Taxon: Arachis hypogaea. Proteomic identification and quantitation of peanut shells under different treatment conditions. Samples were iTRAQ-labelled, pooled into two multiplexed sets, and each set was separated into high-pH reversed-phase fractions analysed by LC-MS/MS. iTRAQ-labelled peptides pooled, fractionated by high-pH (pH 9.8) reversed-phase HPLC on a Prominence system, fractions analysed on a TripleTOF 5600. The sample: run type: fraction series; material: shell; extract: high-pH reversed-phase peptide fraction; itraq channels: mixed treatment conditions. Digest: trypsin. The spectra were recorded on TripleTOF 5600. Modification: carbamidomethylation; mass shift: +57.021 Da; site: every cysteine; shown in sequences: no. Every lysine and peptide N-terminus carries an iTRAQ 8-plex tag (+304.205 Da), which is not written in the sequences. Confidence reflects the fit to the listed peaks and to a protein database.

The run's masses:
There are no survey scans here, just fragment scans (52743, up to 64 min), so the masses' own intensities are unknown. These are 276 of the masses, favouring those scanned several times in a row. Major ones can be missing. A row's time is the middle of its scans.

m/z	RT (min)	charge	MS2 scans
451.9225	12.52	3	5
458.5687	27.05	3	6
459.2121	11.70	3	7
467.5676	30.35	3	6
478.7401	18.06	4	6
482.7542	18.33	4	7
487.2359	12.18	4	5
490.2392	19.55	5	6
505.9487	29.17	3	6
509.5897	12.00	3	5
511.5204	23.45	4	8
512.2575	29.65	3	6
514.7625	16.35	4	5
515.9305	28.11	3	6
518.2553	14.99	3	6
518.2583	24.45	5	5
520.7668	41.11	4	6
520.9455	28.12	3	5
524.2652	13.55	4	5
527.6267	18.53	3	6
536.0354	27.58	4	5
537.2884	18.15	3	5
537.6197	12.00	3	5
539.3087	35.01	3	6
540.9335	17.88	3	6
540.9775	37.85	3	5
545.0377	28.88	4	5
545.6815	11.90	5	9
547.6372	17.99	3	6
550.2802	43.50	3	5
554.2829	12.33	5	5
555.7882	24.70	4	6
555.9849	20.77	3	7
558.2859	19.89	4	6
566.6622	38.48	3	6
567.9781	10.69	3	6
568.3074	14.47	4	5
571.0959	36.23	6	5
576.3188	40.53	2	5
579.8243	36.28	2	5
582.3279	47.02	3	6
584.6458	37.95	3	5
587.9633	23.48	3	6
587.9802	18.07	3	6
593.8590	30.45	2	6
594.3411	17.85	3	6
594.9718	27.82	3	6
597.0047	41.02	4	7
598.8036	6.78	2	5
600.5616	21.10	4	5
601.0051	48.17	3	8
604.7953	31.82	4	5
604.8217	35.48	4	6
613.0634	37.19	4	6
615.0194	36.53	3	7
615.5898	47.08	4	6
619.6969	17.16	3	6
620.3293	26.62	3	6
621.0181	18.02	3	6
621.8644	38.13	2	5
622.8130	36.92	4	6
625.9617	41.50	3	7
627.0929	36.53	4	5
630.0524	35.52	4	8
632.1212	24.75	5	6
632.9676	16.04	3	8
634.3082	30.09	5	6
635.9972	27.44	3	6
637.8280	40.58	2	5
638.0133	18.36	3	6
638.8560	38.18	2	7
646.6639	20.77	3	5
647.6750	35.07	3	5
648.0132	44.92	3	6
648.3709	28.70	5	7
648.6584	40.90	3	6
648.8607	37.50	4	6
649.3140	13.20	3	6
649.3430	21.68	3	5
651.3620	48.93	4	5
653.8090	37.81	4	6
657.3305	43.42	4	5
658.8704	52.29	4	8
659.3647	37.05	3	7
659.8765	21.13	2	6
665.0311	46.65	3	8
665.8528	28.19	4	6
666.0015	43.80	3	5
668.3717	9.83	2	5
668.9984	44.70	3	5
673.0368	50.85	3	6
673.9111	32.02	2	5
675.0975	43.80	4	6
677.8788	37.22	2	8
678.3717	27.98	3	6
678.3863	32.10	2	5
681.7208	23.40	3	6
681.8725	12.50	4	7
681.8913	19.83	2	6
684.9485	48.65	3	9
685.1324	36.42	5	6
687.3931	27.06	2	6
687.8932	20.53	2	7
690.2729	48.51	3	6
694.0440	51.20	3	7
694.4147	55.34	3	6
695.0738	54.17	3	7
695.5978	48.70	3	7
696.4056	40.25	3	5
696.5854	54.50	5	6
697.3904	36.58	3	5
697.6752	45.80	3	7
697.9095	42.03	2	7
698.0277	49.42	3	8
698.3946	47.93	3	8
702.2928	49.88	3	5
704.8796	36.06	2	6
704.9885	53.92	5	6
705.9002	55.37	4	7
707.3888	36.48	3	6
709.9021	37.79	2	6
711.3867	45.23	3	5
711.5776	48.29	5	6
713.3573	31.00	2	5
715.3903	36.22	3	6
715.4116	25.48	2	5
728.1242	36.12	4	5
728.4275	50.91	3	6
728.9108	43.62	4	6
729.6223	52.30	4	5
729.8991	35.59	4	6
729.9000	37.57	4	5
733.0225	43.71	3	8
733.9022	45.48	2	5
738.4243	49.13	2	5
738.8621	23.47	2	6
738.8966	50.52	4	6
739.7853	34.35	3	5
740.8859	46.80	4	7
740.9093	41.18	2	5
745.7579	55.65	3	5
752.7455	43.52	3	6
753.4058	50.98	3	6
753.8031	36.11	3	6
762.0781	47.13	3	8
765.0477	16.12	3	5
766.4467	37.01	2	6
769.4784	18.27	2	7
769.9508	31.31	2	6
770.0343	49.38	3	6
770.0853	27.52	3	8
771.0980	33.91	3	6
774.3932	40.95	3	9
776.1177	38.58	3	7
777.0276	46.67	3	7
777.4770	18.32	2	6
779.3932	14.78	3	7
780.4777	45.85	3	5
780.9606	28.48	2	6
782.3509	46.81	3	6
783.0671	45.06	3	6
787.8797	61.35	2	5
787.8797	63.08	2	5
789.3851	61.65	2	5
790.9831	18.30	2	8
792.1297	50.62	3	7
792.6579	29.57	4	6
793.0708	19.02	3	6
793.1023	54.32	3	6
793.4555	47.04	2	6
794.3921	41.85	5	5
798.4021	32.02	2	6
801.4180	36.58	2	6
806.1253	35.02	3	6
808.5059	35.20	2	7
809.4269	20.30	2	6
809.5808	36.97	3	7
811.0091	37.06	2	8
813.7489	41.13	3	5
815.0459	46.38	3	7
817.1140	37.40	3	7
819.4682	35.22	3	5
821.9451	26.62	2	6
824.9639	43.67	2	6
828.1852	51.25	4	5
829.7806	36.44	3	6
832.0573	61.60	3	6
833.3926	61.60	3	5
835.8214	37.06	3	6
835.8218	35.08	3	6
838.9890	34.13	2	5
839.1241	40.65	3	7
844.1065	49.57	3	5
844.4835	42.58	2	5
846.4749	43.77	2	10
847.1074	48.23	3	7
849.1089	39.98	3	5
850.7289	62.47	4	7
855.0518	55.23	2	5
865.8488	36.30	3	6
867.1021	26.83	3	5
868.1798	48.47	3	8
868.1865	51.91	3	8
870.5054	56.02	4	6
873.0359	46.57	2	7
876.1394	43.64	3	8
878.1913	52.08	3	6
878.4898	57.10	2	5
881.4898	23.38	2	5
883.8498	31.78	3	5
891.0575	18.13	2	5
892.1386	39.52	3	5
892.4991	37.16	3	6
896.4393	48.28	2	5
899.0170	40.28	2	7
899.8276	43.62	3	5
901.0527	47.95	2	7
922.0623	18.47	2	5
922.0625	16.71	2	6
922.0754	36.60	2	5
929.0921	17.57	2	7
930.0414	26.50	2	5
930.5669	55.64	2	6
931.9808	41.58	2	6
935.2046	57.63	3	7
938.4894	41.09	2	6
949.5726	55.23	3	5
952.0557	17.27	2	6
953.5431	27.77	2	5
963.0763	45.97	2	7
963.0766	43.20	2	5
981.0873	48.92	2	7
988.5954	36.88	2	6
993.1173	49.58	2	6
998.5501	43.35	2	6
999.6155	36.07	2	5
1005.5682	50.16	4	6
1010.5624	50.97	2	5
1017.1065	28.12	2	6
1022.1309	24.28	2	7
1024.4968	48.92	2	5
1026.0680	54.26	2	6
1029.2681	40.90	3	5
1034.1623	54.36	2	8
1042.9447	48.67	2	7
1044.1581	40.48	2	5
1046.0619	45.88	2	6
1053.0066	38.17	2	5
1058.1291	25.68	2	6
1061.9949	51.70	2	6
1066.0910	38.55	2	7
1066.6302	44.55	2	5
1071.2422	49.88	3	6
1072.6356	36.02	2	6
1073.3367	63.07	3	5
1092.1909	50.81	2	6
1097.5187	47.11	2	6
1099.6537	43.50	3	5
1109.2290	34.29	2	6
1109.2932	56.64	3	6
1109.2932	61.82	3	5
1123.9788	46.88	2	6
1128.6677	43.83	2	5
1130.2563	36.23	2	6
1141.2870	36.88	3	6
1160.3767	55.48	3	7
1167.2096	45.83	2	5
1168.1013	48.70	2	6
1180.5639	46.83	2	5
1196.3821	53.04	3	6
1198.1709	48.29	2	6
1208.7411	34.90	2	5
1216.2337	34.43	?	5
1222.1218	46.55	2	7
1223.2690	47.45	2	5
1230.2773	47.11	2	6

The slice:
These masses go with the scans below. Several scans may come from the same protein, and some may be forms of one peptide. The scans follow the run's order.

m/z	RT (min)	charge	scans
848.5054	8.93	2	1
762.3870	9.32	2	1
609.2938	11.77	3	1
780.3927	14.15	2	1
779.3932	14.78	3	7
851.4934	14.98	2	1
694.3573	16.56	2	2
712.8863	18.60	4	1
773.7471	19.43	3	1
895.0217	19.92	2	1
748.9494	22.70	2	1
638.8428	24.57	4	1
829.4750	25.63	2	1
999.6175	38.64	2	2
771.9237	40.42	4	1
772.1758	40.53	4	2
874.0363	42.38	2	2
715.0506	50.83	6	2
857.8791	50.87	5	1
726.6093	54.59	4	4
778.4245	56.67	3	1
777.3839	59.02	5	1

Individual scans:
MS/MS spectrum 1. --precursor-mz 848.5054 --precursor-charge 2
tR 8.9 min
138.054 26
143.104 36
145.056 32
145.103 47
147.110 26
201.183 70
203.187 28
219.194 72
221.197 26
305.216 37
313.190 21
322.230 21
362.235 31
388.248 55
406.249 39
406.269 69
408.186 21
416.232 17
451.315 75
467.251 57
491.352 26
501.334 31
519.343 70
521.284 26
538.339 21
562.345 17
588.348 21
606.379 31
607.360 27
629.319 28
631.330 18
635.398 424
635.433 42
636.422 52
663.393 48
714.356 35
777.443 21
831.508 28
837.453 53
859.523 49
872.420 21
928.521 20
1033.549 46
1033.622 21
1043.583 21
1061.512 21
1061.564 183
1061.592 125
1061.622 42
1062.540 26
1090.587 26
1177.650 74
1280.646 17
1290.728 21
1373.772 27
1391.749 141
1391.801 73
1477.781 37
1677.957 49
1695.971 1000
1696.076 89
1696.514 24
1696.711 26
Annotation: 451.315 = y(1) | 491.352 = a(2) | 501.334 = b(2)-H2O | 519.343 = b(2) | 606.379 = b(3) | 635.398 = y(3) | 663.393 = b(4) | 837.453 = y(5) | 859.523 = b(6) | 1043.583 = b(8)-H2O | 1061.592 = b(8) | 1090.587 = y(8) | 1177.650 = y(9) | 1290.728 = y(10) | 1695.971 = prec
Sequence: TISGPVSDPSK
Est. probability: 95%
Source protein: Glutamine synthetase (Ahy_A05g022752, A0A445D1F4)

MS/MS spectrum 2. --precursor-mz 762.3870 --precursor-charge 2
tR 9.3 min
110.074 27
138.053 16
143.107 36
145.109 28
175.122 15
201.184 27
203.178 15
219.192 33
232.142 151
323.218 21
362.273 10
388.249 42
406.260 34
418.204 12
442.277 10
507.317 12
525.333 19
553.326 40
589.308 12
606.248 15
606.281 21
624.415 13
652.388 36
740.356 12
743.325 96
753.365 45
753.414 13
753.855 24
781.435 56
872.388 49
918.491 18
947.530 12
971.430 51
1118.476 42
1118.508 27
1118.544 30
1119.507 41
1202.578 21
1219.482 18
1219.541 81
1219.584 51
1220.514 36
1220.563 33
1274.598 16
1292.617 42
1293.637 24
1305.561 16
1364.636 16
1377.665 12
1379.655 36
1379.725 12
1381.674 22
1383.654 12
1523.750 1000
Annotation: 110.074 = H immonium | 175.122 = y(1) | 232.142 = y(2) | 406.260 = b(1) | 418.204 = y(4) | 525.333 = a(2) | 553.326 = b(2) | 589.308 = b(8)(2+) | 652.388 = b(3) | 743.325 = y(7) | 753.365 = prec-H2O(2+) | 753.855 = prec-NH3(2+) | 781.435 = b(4) | 918.491 = b(5) | 971.430 = y(9) | 1118.508 = y(10) | 1274.598 = b(9)-H2O | 1292.617 = b(9) | 1523.750 = prec
Sequence: TFVEHGMADGR
Est. probability: 99%
Source protein: monodehydroascorbate reductase (NADH) (Ahy_B03g064228, A0A444ZZ66)

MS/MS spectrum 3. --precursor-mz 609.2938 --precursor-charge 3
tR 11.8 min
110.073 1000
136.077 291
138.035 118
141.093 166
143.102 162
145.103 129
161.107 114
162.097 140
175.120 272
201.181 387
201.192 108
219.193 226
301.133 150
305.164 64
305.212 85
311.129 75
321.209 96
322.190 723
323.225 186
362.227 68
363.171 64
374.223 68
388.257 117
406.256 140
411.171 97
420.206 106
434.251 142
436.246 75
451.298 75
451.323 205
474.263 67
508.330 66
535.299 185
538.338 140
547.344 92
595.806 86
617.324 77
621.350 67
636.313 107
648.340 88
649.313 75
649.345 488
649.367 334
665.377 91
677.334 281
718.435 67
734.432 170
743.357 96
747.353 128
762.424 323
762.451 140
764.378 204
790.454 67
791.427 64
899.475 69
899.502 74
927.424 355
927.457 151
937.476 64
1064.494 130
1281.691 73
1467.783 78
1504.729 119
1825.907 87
Annotation: 110.073 = H immonium | 136.077 = Y immonium | 175.120 = y(1) | 305.164 = y(2)-NH3 | 305.212 = whole tag | 322.190 = y(2) | 406.256 = b(1) | 535.299 = b(2) | 595.806 = b(7)(2+) | 621.350 = a(3) | 636.313 = y(5) | 649.345 = b(3) | 734.432 = a(4) | 747.353 = y(6)-NH3 | 762.424 = b(4) | 764.378 = y(6) | 899.502 = b(5) | 927.424 = y(7) | 1064.494 = y(8) | 1504.729 = b(10) | 1825.907 = prec
Sequence: TENLHYQAQDFR
Est. probability: 99%
Source protein: Vesicle-associated membrane protein (Ahy_A02g007507, A0A445ECH1)

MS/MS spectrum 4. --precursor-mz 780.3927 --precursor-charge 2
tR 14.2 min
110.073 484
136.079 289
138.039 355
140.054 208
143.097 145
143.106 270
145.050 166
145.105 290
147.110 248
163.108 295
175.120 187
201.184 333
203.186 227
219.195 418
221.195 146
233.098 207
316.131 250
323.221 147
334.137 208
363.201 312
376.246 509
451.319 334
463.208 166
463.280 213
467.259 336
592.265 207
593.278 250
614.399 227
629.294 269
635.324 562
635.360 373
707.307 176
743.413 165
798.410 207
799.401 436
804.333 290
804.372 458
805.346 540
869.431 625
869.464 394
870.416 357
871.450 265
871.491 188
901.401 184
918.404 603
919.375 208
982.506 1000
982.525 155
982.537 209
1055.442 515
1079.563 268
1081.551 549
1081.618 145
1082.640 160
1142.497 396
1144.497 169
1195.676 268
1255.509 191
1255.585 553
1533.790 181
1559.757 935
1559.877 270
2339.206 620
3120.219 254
Annotation: 110.073 = H immonium | 175.120 = y(1) | 363.201 = y(3) | 592.265 = y(5) | 614.399 = a(3) | 707.307 = y(6) | 804.333 = y(7) | 918.404 = y(8) | 1055.442 = y(9) | 1142.497 = y(10)
Sequence: ISHNPDNDTSR
Est. probability: 99%
Source protein: BHLH domain-containing protein (Ahy_A07g037327, A0A445CIG2)

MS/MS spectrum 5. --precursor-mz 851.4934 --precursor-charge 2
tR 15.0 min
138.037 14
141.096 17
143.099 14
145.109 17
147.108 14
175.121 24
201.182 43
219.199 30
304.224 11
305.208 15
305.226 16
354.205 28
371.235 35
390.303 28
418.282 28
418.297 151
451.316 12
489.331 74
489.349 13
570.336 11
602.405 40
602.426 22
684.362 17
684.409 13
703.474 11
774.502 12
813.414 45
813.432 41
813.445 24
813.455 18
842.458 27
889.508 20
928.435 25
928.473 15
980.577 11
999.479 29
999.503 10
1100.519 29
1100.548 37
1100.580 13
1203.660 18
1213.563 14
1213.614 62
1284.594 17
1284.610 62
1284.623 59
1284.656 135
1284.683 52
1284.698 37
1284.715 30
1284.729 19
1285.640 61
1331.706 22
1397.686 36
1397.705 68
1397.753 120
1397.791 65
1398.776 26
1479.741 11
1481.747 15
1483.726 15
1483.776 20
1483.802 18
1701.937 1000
Annotation: 175.121 = y(1) | 371.235 = y(3) | 390.303 = a(1) | 418.297 = b(1) | 489.331 = b(2) | 570.336 = y(5) | 602.426 = b(3) | 703.474 = b(4) | 774.502 = b(5) | 813.414 = y(7) | 842.458 = prec-H2O(2+) | 928.435 = y(8) | 999.479 = y(9) | 1100.519 = y(10) | 1203.660 = b(9) | 1213.614 = y(11) | 1284.656 = y(12) | 1331.706 = b(10) | 1701.937 = prec
Sequence: IALTADENAQPVR
Est. probability: 99%
Source protein: FYVE-type domain-containing protein (Ahy_A06g026209, A0A445CJR8)

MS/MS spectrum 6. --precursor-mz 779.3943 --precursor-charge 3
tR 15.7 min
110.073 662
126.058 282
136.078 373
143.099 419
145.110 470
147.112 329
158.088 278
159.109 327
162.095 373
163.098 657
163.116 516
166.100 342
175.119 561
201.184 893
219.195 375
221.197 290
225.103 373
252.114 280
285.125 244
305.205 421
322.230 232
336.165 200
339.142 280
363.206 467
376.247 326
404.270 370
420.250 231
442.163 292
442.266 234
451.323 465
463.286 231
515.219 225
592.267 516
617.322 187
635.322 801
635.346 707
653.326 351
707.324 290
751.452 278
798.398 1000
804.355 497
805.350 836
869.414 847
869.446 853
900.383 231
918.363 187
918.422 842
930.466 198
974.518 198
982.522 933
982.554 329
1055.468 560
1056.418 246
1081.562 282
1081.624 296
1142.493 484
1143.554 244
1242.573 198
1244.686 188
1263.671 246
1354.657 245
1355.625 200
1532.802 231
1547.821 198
Against scan 4, this peptide measures about 776.39 Da heavier. Shared peaks include that scan's y(1), y(3), y(5) and y(10).
Annotation: 110.073 = H immonium | 136.078 = Y immonium | 175.119 = y(1) | 339.142 = internal-SHN | 363.206 = y(3) | 376.247 = b(1) | 442.163 = internal-PDND | 463.286 = b(2) | 592.267 = y(5) | 617.322 = b(4)-H2O | 635.322 = b(4) | 798.398 = b(5) | 804.355 = y(7) | 869.446 = b(6) | 900.383 = y(8)-H2O | 982.522 = b(7) | 1055.468 = y(9) | 1081.562 = b(8) | 1142.493 = y(10) | 1263.671 = b(10)-H2O | 1354.657 = y(12) | 1532.802 = b(12)
Sequence: ASGDYAIVISHNPDNDTSR
Est. probability: 99%
Source protein: BHLH domain-containing protein (Ahy_A07g037327, A0A445CIG2)

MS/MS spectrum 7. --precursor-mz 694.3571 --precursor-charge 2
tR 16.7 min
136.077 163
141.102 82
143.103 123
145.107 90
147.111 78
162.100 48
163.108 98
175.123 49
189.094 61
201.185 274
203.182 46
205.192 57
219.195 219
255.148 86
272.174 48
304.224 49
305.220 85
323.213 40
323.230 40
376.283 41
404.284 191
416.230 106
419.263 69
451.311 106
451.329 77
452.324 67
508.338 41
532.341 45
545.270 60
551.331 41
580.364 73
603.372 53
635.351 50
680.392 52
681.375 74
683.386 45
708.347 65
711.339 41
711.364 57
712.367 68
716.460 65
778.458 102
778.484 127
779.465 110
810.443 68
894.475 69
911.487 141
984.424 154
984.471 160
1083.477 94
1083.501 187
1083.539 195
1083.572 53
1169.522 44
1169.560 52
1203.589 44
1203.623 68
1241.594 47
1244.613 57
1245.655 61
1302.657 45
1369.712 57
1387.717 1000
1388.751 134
Annotation: 136.077 = Y immonium | 175.123 = y(1) | 255.148 = y(2)-NH3 | 272.174 = y(2) | 376.283 = a(1) | 404.284 = b(1) | 416.230 = y(4) | 545.270 = y(5) | 680.392 = b(3) | 708.347 = y(6) | 984.424 = y(8) | 1387.717 = prec
Sequence: VFEYEGSPR
Est. probability: 90%
Source protein: monodehydroascorbate reductase (NADH) (Ahy_B03g064228, A0A444ZZ66)

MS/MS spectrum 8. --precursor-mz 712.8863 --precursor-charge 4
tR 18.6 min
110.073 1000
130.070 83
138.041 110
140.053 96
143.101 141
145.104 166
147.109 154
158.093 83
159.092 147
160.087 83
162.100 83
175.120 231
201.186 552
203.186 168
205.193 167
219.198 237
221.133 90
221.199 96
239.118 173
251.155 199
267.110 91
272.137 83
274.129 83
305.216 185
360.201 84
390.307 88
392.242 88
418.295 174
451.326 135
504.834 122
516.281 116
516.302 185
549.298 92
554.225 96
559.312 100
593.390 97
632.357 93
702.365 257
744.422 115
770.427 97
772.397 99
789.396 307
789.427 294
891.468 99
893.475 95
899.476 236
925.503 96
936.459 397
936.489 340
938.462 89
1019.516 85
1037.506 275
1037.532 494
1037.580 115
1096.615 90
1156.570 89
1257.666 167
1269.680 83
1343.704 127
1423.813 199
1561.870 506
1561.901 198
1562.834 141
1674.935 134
Annotation: 110.073 = H immonium | 158.093 = y(1)-NH3 | 159.092 = W immonium | 175.120 = y(1) | 272.137 = y(2)-NH3 | 360.201 = y(3) | 390.307 = a(1) | 418.295 = b(1) | 504.834 = b(4)(2+) | 516.281 = y(5) | 702.365 = y(6) | 789.396 = y(7) | 936.459 = y(8) | 1019.516 = y(9)-H2O | 1037.506 = y(9) | 1156.570 = y(10)-H2O | 1561.870 = b(9) | 1674.935 = b(10)
Sequence: LTGKHETADIHTFSWGVANR
Est. probability: 99%
Source protein: Glutamine synthetase (Ahy_A05g022752, A0A445D1F4)

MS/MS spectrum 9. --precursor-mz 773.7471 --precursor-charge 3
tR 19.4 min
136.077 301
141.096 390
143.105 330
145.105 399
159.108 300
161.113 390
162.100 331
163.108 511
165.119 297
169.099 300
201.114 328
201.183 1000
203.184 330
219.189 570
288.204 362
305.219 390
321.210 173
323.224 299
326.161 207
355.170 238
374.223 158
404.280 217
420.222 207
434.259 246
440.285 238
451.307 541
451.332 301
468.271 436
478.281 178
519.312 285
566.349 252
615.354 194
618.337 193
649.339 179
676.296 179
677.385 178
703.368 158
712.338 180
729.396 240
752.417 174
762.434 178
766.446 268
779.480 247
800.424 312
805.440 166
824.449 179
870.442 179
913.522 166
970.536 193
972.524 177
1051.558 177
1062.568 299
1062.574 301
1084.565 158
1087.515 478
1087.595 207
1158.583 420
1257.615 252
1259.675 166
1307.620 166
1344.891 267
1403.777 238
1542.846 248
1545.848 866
Annotation: 136.077 = Y immonium | 440.285 = a(1) | 468.271 = b(1) | 615.354 = b(2) | 729.396 = b(4) | 800.424 = b(5) | 805.440 = y(5)-H2O | 972.524 = b(7) | 1062.574 = y(8) | 1087.515 = b(8) | 1158.583 = b(9)
Sequence: YFGGATADAVPAAGGEEK
Est. probability: 90%
Source protein: Cytochrome P450 (Ahy_A05g022440, A0A445D0N9)

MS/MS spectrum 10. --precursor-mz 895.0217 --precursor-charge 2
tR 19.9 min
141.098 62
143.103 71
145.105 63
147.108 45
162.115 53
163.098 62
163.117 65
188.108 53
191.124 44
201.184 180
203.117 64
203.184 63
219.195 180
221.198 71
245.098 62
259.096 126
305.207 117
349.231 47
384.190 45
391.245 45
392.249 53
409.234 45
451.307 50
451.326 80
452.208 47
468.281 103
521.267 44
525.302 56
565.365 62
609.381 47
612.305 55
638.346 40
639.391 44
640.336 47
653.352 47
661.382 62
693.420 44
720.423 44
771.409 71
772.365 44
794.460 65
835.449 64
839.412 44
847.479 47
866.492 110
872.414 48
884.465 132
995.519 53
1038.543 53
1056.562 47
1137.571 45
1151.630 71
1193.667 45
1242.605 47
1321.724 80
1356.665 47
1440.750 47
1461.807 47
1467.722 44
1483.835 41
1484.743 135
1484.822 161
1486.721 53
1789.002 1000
Annotation: 451.326 = y(1) | 468.281 = b(1) | 525.302 = b(2) | 565.365 = y(2) | 661.382 = y(9)(2+) | 693.420 = y(3) | 794.460 = y(4) | 866.492 = b(5) | 995.519 = b(6) | 1038.543 = y(6) | 1151.630 = y(7) | 1321.724 = y(9) | 1789.002 = prec
Sequence: YGLLDETQNK
Est. probability: 99%
Source protein: Uncharacterized protein (Ahy_A10g046944, A0A445B116)

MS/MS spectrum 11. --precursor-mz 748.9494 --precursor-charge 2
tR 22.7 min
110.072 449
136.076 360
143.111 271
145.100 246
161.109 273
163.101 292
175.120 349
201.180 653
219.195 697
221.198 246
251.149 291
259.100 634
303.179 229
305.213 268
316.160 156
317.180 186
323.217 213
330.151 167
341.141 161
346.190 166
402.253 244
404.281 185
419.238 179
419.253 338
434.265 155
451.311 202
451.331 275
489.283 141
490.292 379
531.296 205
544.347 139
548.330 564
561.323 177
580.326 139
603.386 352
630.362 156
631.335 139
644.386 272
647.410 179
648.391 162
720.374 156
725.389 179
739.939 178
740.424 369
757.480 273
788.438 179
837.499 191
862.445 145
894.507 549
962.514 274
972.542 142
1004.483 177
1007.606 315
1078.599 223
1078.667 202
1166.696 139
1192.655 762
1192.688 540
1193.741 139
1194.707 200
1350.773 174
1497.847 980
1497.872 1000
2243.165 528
Annotation: 110.072 = H immonium | 175.120 = y(1) | 303.179 = y(3) | 305.213 = whole tag | 402.253 = y(4) | 419.253 = b(1) | 490.292 = b(2) | 531.296 = y(5) | 548.330 = b(7)(2+) | 603.386 = b(3) | 644.386 = y(6) | 739.939 = prec-H2O(2+) | 740.424 = b(4) | 894.507 = y(8) | 1007.606 = y(9) | 1078.599 = b(7)-NH3 | 1194.707 = b(8)
Sequence: NALHLLEVAGR
Est. probability: 99%
Source protein: Inosine nucleosidase (Ahy_A10g046771, A0A445B0J8)

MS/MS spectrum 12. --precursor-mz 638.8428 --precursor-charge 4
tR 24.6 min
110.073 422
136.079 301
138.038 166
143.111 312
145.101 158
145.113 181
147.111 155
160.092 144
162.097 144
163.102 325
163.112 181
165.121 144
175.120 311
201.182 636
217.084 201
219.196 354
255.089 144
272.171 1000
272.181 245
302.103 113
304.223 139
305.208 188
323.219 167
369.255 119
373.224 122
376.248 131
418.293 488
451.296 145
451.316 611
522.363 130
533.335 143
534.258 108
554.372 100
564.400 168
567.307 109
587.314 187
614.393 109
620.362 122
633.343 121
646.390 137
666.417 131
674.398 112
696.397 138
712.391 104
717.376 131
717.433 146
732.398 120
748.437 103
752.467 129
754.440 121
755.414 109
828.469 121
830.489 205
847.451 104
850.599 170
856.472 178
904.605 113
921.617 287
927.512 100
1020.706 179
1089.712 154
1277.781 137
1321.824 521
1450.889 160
Annotation: 175.120 = y(1) | 272.171 = y(2) | 369.255 = b(1)(2+) | 554.372 = b(5)(2+) | 587.314 = y(5) | 717.433 = b(8)-NH3(2+) | 754.440 = b(9)(2+) | 850.599 = b(2) | 904.605 = b(3)-NH3 | 921.617 = b(3) | 1020.706 = b(4) | 1089.712 = b(5)-H2O | 1321.824 = b(7) | 1450.889 = b(8)
Sequence: KLAVSVDEGISEESIDPR
Est. probability: 99%
Source protein: Calcium-transporting ATPase (Ahy_B06g080286, A0A444YHK9)

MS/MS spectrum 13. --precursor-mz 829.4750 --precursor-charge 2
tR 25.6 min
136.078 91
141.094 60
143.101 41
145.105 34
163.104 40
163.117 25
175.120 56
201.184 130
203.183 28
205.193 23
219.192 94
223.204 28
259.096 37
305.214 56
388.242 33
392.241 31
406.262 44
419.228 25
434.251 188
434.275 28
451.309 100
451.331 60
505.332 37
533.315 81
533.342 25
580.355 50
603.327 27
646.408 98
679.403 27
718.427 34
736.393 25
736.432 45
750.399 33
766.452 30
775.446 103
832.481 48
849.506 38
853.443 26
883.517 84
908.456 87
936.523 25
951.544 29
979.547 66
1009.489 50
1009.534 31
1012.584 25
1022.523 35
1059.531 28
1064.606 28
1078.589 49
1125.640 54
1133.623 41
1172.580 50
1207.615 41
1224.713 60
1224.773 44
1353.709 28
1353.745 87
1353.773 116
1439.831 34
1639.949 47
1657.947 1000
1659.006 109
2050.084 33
Annotation: 406.262 = a(1) | 434.251 = b(1) | 505.332 = a(2) | 533.315 = b(2) | 580.355 = y(2) | 646.408 = b(3) | 775.446 = b(4) | 832.481 = b(5) | 883.517 = y(5) | 951.544 = a(6) | 979.547 = b(6) | 1078.589 = b(7) | 1125.640 = y(7) | 1224.713 = y(8) | 1657.947 = prec
Sequence: EVIEGFVEK
Est. probability: 99%
Source protein: 4-coumarate--CoA ligase-like (Ahy_A02g010053, A0A445EJ09)

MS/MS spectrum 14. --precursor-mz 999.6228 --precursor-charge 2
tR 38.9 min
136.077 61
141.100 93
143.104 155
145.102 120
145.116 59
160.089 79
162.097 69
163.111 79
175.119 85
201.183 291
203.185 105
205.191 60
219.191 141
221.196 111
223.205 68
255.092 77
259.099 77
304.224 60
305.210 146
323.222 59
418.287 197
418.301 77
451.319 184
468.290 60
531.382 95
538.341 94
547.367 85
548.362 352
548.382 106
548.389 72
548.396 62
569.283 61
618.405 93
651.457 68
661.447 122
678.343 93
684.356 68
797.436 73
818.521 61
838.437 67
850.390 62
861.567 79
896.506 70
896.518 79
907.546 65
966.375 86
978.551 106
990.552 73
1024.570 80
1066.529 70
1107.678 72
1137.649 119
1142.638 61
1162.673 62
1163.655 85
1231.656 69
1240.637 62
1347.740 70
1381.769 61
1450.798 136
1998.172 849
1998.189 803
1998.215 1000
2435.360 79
Annotation: 136.077 = Y immonium | 451.319 = y(1) | 548.362 = y(2) | 661.447 = y(3) | 684.356 = b(3) | 797.436 = b(4) | 861.567 = y(5) | 896.506 = b(5) | 1024.570 = b(6) | 1137.649 = b(7) | 1998.215 = prec
Sequence: YESLVQITVIPK
Est. probability: 90%
Source protein: FHA domain-containing protein (Ahy_A04g021033, A0A445DJ60)

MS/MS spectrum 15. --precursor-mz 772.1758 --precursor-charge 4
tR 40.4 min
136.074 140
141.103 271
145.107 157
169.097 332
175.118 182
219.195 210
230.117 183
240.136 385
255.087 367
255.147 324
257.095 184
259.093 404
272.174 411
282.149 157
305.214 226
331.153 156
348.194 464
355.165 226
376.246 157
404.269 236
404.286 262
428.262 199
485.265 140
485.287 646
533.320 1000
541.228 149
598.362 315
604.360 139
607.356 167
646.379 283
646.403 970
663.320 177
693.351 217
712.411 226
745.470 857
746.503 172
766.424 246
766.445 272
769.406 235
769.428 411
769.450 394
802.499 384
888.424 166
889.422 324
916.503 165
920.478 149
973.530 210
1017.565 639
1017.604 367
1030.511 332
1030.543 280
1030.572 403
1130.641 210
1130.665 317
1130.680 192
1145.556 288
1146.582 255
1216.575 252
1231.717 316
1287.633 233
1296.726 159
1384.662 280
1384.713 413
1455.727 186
Annotation: 141.103 = internal-AP-CO | 169.097 = internal-AP | 175.118 = y(1) | 240.136 = internal-APA | 255.147 = y(2)-NH3 | 272.174 = y(2) | 305.214 = whole tag | 348.194 = y(7)-NH3(2+) | 404.286 = b(1) | 428.262 = y(4) | 485.287 = y(5) | 533.320 = b(2) | 598.362 = y(6) | 646.403 = b(3) | 712.411 = y(7) | 745.470 = b(4) | 769.406 = y(17)-NH3(2+) | 769.428 = y(8) | 802.499 = b(5) | 916.503 = y(9) | 973.530 = y(10) | 1017.604 = b(7) | 1030.543 = y(11) | 1130.665 = b(8) | 1145.556 = y(12) | 1231.717 = b(9) | 1287.633 = y(14) | 1384.713 = y(15) | 1455.727 = y(16)
Sequence: VEIVGTNITTQAVAPAAN(+0.98)GGFGNLGGVPR
Est. probability: 95%
Source protein: RRM domain-containing protein (Ahy_A08g039194, A0A445BVK4)

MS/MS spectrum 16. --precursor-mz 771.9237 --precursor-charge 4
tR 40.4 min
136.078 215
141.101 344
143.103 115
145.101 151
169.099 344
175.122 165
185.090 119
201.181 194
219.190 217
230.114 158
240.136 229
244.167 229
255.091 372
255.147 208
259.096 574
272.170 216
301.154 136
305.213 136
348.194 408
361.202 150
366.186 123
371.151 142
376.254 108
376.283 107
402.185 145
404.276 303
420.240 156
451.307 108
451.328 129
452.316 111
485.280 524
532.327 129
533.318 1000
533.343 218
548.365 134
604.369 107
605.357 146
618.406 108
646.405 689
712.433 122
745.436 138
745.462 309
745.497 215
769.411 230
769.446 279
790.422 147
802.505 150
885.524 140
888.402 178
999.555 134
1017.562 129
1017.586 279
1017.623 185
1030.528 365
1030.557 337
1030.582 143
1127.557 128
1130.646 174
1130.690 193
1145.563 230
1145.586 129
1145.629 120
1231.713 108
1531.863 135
Against scan 15, this peptide measures about 1.01 Da lighter. Recurring here: scan 15's b(5), b(7), b(8), b(9), y(1), y(2), y(5) and y(11).
Annotation: 175.122 = y(1) | 230.114 = internal-TQ | 255.147 = y(2)-NH3 | 272.170 = y(2) | 305.213 = whole tag | 348.194 = y(7)-NH3(2+) | 376.283 = a(1) | 404.276 = b(1) | 485.280 = y(5) | 533.318 = b(2) | 618.406 = a(3) | 646.405 = b(3) | 745.462 = b(4) | 769.446 = y(8) | 802.505 = b(5) | 885.524 = b(6)-H2O | 1017.586 = b(7) | 1030.557 = y(11) | 1127.557 = y(12)-NH3 | 1130.690 = b(8) | 1231.713 = b(9) | 1531.863 = b(12)
Sequence: VEIVGTNITTQAVAPAANGGFGNLGGVPR
Est. probability: 99%
Source protein: RRM domain-containing protein (Ahy_A08g039194, A0A445BVK4)

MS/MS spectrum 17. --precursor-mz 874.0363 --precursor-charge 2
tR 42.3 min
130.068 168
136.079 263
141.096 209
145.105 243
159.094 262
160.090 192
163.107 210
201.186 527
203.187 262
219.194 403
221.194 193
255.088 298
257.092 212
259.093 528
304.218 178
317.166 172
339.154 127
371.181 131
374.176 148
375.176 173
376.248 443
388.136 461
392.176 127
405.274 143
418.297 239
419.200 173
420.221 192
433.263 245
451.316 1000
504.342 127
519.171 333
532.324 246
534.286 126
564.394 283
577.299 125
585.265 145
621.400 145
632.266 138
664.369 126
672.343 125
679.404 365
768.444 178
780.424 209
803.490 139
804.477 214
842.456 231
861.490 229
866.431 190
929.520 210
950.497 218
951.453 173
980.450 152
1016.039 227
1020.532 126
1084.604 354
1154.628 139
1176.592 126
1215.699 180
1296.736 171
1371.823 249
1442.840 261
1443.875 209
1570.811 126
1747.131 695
Annotation: 376.248 = b(1) | 405.274 = a(2) | 433.263 = b(2) | 451.316 = y(1) | 504.342 = a(3) | 564.394 = y(2) | 679.404 = b(4) | 842.456 = b(5) | 1084.604 = b(7) | 1215.699 = y(7) | 1296.736 = b(9) | 1371.823 = y(9)
Sequence: AGVFYLEVLK
Est. probability: 99%
Source protein: FHA domain-containing protein (Ahy_A04g021033, A0A445DJ60)

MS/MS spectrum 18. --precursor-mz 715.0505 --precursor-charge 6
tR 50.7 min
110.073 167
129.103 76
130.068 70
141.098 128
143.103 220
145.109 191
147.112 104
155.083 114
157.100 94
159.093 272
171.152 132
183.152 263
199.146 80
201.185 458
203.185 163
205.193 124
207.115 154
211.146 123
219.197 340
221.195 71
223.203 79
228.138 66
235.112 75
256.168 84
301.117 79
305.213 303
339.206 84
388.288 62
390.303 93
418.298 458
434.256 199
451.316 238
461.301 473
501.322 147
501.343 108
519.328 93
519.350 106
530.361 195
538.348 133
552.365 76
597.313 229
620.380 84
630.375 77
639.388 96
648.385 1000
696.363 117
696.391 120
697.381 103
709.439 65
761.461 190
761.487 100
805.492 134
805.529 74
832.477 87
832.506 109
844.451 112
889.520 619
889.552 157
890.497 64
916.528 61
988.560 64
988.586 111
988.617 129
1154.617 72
Annotation: 110.073 = H immonium | 159.093 = W immonium | 305.213 = whole tag | 390.303 = a(1) | 418.298 = b(1) | 451.316 = y(1) | 501.343 = b(2)-H2O | 519.350 = b(2) | 552.365 = y(2) | 620.380 = a(3) | 630.375 = b(3)-H2O | 639.388 = y(3) | 648.385 = b(3) | 761.461 = b(4) | 832.506 = b(5) | 889.520 = b(6) | 988.586 = b(7) | 1154.617 = y(7)
Sequence: ITEIAGVVVSFDPKPIQGDWNGAGAHTNYSTK
Est. probability: 90%
Source protein: Glutamine synthetase (Ahy_A05g022752, A0A445D1F4)

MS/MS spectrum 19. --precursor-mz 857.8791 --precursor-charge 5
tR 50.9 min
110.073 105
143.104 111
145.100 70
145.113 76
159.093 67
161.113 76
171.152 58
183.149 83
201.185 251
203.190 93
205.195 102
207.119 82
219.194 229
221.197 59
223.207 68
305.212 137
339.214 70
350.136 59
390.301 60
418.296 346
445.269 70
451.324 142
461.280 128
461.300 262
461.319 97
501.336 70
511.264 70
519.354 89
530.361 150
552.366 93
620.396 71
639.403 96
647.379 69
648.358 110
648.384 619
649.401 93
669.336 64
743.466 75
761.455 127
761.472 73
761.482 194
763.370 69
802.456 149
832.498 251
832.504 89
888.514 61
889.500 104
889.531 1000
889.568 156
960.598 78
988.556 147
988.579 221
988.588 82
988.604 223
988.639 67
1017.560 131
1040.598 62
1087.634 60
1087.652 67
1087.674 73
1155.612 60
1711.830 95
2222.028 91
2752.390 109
Same neutral mass as scan 18, in a different charge state and at about the same time. The peaks in common include that scan's b(3), b(4), b(5), b(6), b(7), y(1), y(2) and y(3).
Annotation: 110.073 = H immonium | 159.093 = W immonium | 305.212 = whole tag | 350.136 = internal-SFD | 390.301 = a(1) | 418.296 = b(1) | 451.324 = y(1) | 501.336 = b(2)-H2O | 519.354 = b(2) | 530.361 = internal-PK | 552.366 = y(2) | 620.396 = a(3) | 639.403 = y(3) | 648.384 = b(3) | 743.466 = b(4)-H2O | 761.472 = b(4) | 802.456 = y(4) | 832.504 = b(5) | 889.531 = b(6) | 960.598 = a(7) | 988.604 = b(7) | 1017.560 = y(6) | 1087.674 = b(8)
Sequence: ITEIAGVVVSFDPKPIQGDWNGAGAHTNYSTK
Est. probability: 90%
Source protein: Glutamine synthetase (Ahy_A05g022752, A0A445D1F4)

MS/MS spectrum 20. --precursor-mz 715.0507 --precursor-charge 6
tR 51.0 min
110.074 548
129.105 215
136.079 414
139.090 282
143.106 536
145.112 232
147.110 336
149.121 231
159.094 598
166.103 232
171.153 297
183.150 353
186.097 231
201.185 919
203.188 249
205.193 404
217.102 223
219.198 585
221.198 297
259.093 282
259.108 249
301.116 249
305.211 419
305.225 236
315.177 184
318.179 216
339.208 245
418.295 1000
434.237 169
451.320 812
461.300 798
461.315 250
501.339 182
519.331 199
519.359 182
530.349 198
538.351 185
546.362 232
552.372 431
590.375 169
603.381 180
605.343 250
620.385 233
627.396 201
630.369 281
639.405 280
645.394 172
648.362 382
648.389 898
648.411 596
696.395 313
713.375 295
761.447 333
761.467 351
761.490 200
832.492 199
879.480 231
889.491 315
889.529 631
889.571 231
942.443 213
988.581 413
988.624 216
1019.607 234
The same precursor as scan 18 and at about the same time. Shared peaks include scan 18's b(1), b(3), b(4), b(5), b(6), b(7), y(1) and y(2).
Annotation: 159.094 = W immonium | 301.116 = internal-QGD | 305.211 = whole tag | 418.295 = b(1) | 451.320 = y(1) | 501.339 = b(2)-H2O | 552.372 = y(2) | 620.385 = a(3) | 630.369 = b(3)-H2O | 639.405 = y(3) | 648.389 = b(3) | 761.467 = b(4) | 832.492 = b(5) | 889.529 = b(6) | 988.581 = b(7)
Sequence: ITEIAGVVVSFDPKPIQGDWNGAGAHTNYSTK
Est. probability: 90%
Source protein: Glutamine synthetase (Ahy_A05g022752, A0A445D1F4)

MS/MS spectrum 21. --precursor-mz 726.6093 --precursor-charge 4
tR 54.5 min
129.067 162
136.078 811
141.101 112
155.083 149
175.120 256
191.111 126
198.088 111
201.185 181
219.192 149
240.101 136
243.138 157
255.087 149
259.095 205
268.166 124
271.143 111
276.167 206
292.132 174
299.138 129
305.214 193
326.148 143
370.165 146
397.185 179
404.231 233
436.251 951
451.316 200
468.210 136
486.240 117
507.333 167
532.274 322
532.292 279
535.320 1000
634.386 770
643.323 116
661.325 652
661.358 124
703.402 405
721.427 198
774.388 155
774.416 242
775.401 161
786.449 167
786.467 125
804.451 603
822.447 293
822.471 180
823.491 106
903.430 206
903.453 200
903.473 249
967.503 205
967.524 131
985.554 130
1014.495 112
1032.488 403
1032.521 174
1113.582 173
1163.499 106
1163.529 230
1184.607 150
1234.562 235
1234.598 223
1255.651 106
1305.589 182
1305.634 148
Annotation: 129.067 = internal-GA | 136.078 = Y immonium | 175.120 = y(1) | 276.167 = y(2) | 305.214 = whole tag | 404.231 = y(3) | 436.251 = b(1) | 507.333 = a(2) | 532.292 = y(4) | 535.320 = b(2) | 634.386 = b(3) | 643.323 = y(5)-H2O | 661.325 = y(5) | 703.402 = b(4)-H2O | 721.427 = b(4) | 774.416 = y(6) | 804.451 = b(5)-H2O | 822.471 = b(5) | 903.453 = y(7) | 967.524 = b(6)-H2O | 1014.495 = y(8)-H2O | 1032.488 = y(8) | 1113.582 = b(7) | 1163.529 = y(9) | 1184.607 = b(8) | 1234.562 = y(10) | 1234.598 = y(24)(2+) | 1255.651 = b(9) | 1305.589 = y(11)
Sequence: MVVSTYQAASGAGAAAMEELEQQTR
Est. probability: 99%
Source protein: aspartate-semialdehyde dehydrogenase (Ahy_A03g010781, A0A445DNJ6)

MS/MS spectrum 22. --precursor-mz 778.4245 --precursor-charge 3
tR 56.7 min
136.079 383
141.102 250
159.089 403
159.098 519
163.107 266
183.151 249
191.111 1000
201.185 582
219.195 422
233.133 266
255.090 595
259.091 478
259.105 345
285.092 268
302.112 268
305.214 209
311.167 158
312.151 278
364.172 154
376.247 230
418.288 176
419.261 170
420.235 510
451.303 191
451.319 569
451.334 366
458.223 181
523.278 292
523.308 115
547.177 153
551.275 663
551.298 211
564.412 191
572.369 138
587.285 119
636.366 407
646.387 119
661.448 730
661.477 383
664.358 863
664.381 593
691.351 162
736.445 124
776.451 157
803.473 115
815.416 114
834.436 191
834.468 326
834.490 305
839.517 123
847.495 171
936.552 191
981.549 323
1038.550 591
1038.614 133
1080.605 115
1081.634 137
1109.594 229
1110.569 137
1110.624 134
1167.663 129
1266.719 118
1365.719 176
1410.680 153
Annotation: 159.089 = W immonium | 420.235 = b(1) | 451.319 = y(1) | 523.278 = a(2) | 551.275 = b(2) | 564.412 = y(2) | 636.366 = a(3) | 661.448 = y(3) | 664.358 = b(3) | 834.468 = b(5) | 981.549 = b(6) | 1038.550 = b(7) | 1109.594 = b(8) | 1410.680 = b(10)
Sequence: DMIIGFGAWDFDPLK
Est. probability: 99%
Source protein: AB hydrolase-1 domain-containing protein (Ahy_B07g087042, A0A444YB73)

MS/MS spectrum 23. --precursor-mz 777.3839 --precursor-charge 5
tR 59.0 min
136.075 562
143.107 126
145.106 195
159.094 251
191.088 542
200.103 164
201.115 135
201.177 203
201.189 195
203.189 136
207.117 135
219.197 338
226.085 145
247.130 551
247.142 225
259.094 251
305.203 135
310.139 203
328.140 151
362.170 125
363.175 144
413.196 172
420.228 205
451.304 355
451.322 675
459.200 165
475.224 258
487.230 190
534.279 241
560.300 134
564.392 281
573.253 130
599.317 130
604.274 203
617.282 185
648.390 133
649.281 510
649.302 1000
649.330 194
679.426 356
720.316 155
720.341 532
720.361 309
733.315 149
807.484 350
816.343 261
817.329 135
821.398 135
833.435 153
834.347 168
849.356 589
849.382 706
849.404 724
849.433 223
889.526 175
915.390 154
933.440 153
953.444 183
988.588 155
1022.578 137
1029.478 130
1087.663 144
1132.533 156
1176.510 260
Annotation: 136.075 = Y immonium | 362.170 = internal-VFD | 420.228 = b(1) | 451.322 = y(1) | 534.279 = b(2) | 560.300 = y(7)-NH3(2+) | 564.392 = y(2) | 649.302 = b(3) | 679.426 = y(3) | 720.341 = b(4) | 807.484 = y(4) | 849.382 = b(5) | 1022.578 = y(6) | 1029.478 = b(7)-H2O | 1176.510 = b(8)
Sequence: DNDAEPTEFEETVAQYVFDLENTNQDLK
Est. probability: 90%
Source protein: 40S ribosomal protein S7 (Ahy_A03g015705, A0A445E194)

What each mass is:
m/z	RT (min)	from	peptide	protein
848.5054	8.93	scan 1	TISGPVSDPSK	Glutamine synthetase (A0A445D1F4)
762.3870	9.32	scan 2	TFVEHGMADGR	monodehydroascorbate reductase (NADH) (A0A444ZZ66)
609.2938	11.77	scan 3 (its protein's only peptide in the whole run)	TENLHYQAQDFR	Vesicle-associated membrane protein (A0A445ECH1) (rests on one peptide)
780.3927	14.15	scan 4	ISHNPDNDTSR	BHLH domain-containing protein (A0A445CIG2)
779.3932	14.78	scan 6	ASGDYAIVISHNPDNDTSR	BHLH domain-containing protein (A0A445CIG2)
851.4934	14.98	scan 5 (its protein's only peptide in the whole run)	IALTADENAQPVR	FYVE-type domain-containing protein (A0A445CJR8) (rests on one peptide)
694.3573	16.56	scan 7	VFEYEGSPR	monodehydroascorbate reductase (NADH) (A0A444ZZ66)
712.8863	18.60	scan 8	LTGKHETADIHTFSWGVANR	Glutamine synthetase (A0A445D1F4)
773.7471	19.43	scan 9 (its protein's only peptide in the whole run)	YFGGATADAVPAAGGEEK	Cytochrome P450 (A0A445D0N9) (rests on one peptide)
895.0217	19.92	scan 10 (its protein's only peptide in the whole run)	YGLLDETQNK	Uncharacterized protein (A0A445B116) (rests on one peptide)
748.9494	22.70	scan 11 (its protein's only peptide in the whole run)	NALHLLEVAGR	Inosine nucleosidase (A0A445B0J8) (rests on one peptide)
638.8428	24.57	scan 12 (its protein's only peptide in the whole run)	KLAVSVDEGISEESIDPR	Calcium-transporting ATPase (A0A444YHK9) (rests on one peptide)
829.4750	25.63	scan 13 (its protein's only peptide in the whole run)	EVIEGFVEK	4-coumarate--CoA ligase-like (A0A445EJ09) (rests on one peptide)
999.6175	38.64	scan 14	YESLVQITVIPK	FHA domain-containing protein (A0A445DJ60)
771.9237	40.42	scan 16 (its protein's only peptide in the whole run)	VEIVGTNITTQAVAPAANGGFGNLGGVPR	RRM domain-containing protein (A0A445BVK4) (rests on one peptide)
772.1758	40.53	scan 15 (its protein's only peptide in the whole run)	VEIVGTNITTQAVAPAAN(+0.98)GGFGNLGGVPR	RRM domain-containing protein (A0A445BVK4) (rests on one peptide)
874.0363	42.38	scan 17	AGVFYLEVLK	FHA domain-containing protein (A0A445DJ60)
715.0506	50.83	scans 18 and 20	ITEIAGVVVSFDPKPIQGDWNGAGAHTNYSTK	Glutamine synthetase (A0A445D1F4)
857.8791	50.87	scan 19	ITEIAGVVVSFDPKPIQGDWNGAGAHTNYSTK	Glutamine synthetase (A0A445D1F4)
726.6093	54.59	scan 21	MVVSTYQAASGAGAAAMEELEQQTR	aspartate-semialdehyde dehydrogenase (A0A445DNJ6)
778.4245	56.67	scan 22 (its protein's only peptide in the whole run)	DMIIGFGAWDFDPLK	AB hydrolase-1 domain-containing protein (A0A444YB73) (rests on one peptide)
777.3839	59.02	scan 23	DNDAEPTEFEETVAQYVFDLENTNQDLK	40S ribosomal protein S7 (A0A445E194)

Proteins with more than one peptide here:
- Scans 1, 8, 18, 19 and 20: 3 peptides of Glutamine synthetase (Ahy_A05g022752, A0A445D1F4). These scans cover residues 40-50, 225-256 and 293-312 of its 357 residues.
- Scans 2 and 7: 2 peptides of monodehydroascorbate reductase (NADH) (Ahy_B03g064228, A0A444ZZ66). These scans cover residues 78-88 and 401-409 of its 497 residues.
- Scans 4 and 6: 2 peptides of BHLH domain-containing protein (Ahy_A07g037327, A0A445CIG2). These scans cover residues 537-555 of its 608 residues.
- Scans 14 and 17: 2 peptides of FHA domain-containing protein (Ahy_A04g021033, A0A445DJ60). These scans cover residues 111-120 and 331-342 of its 441 residues.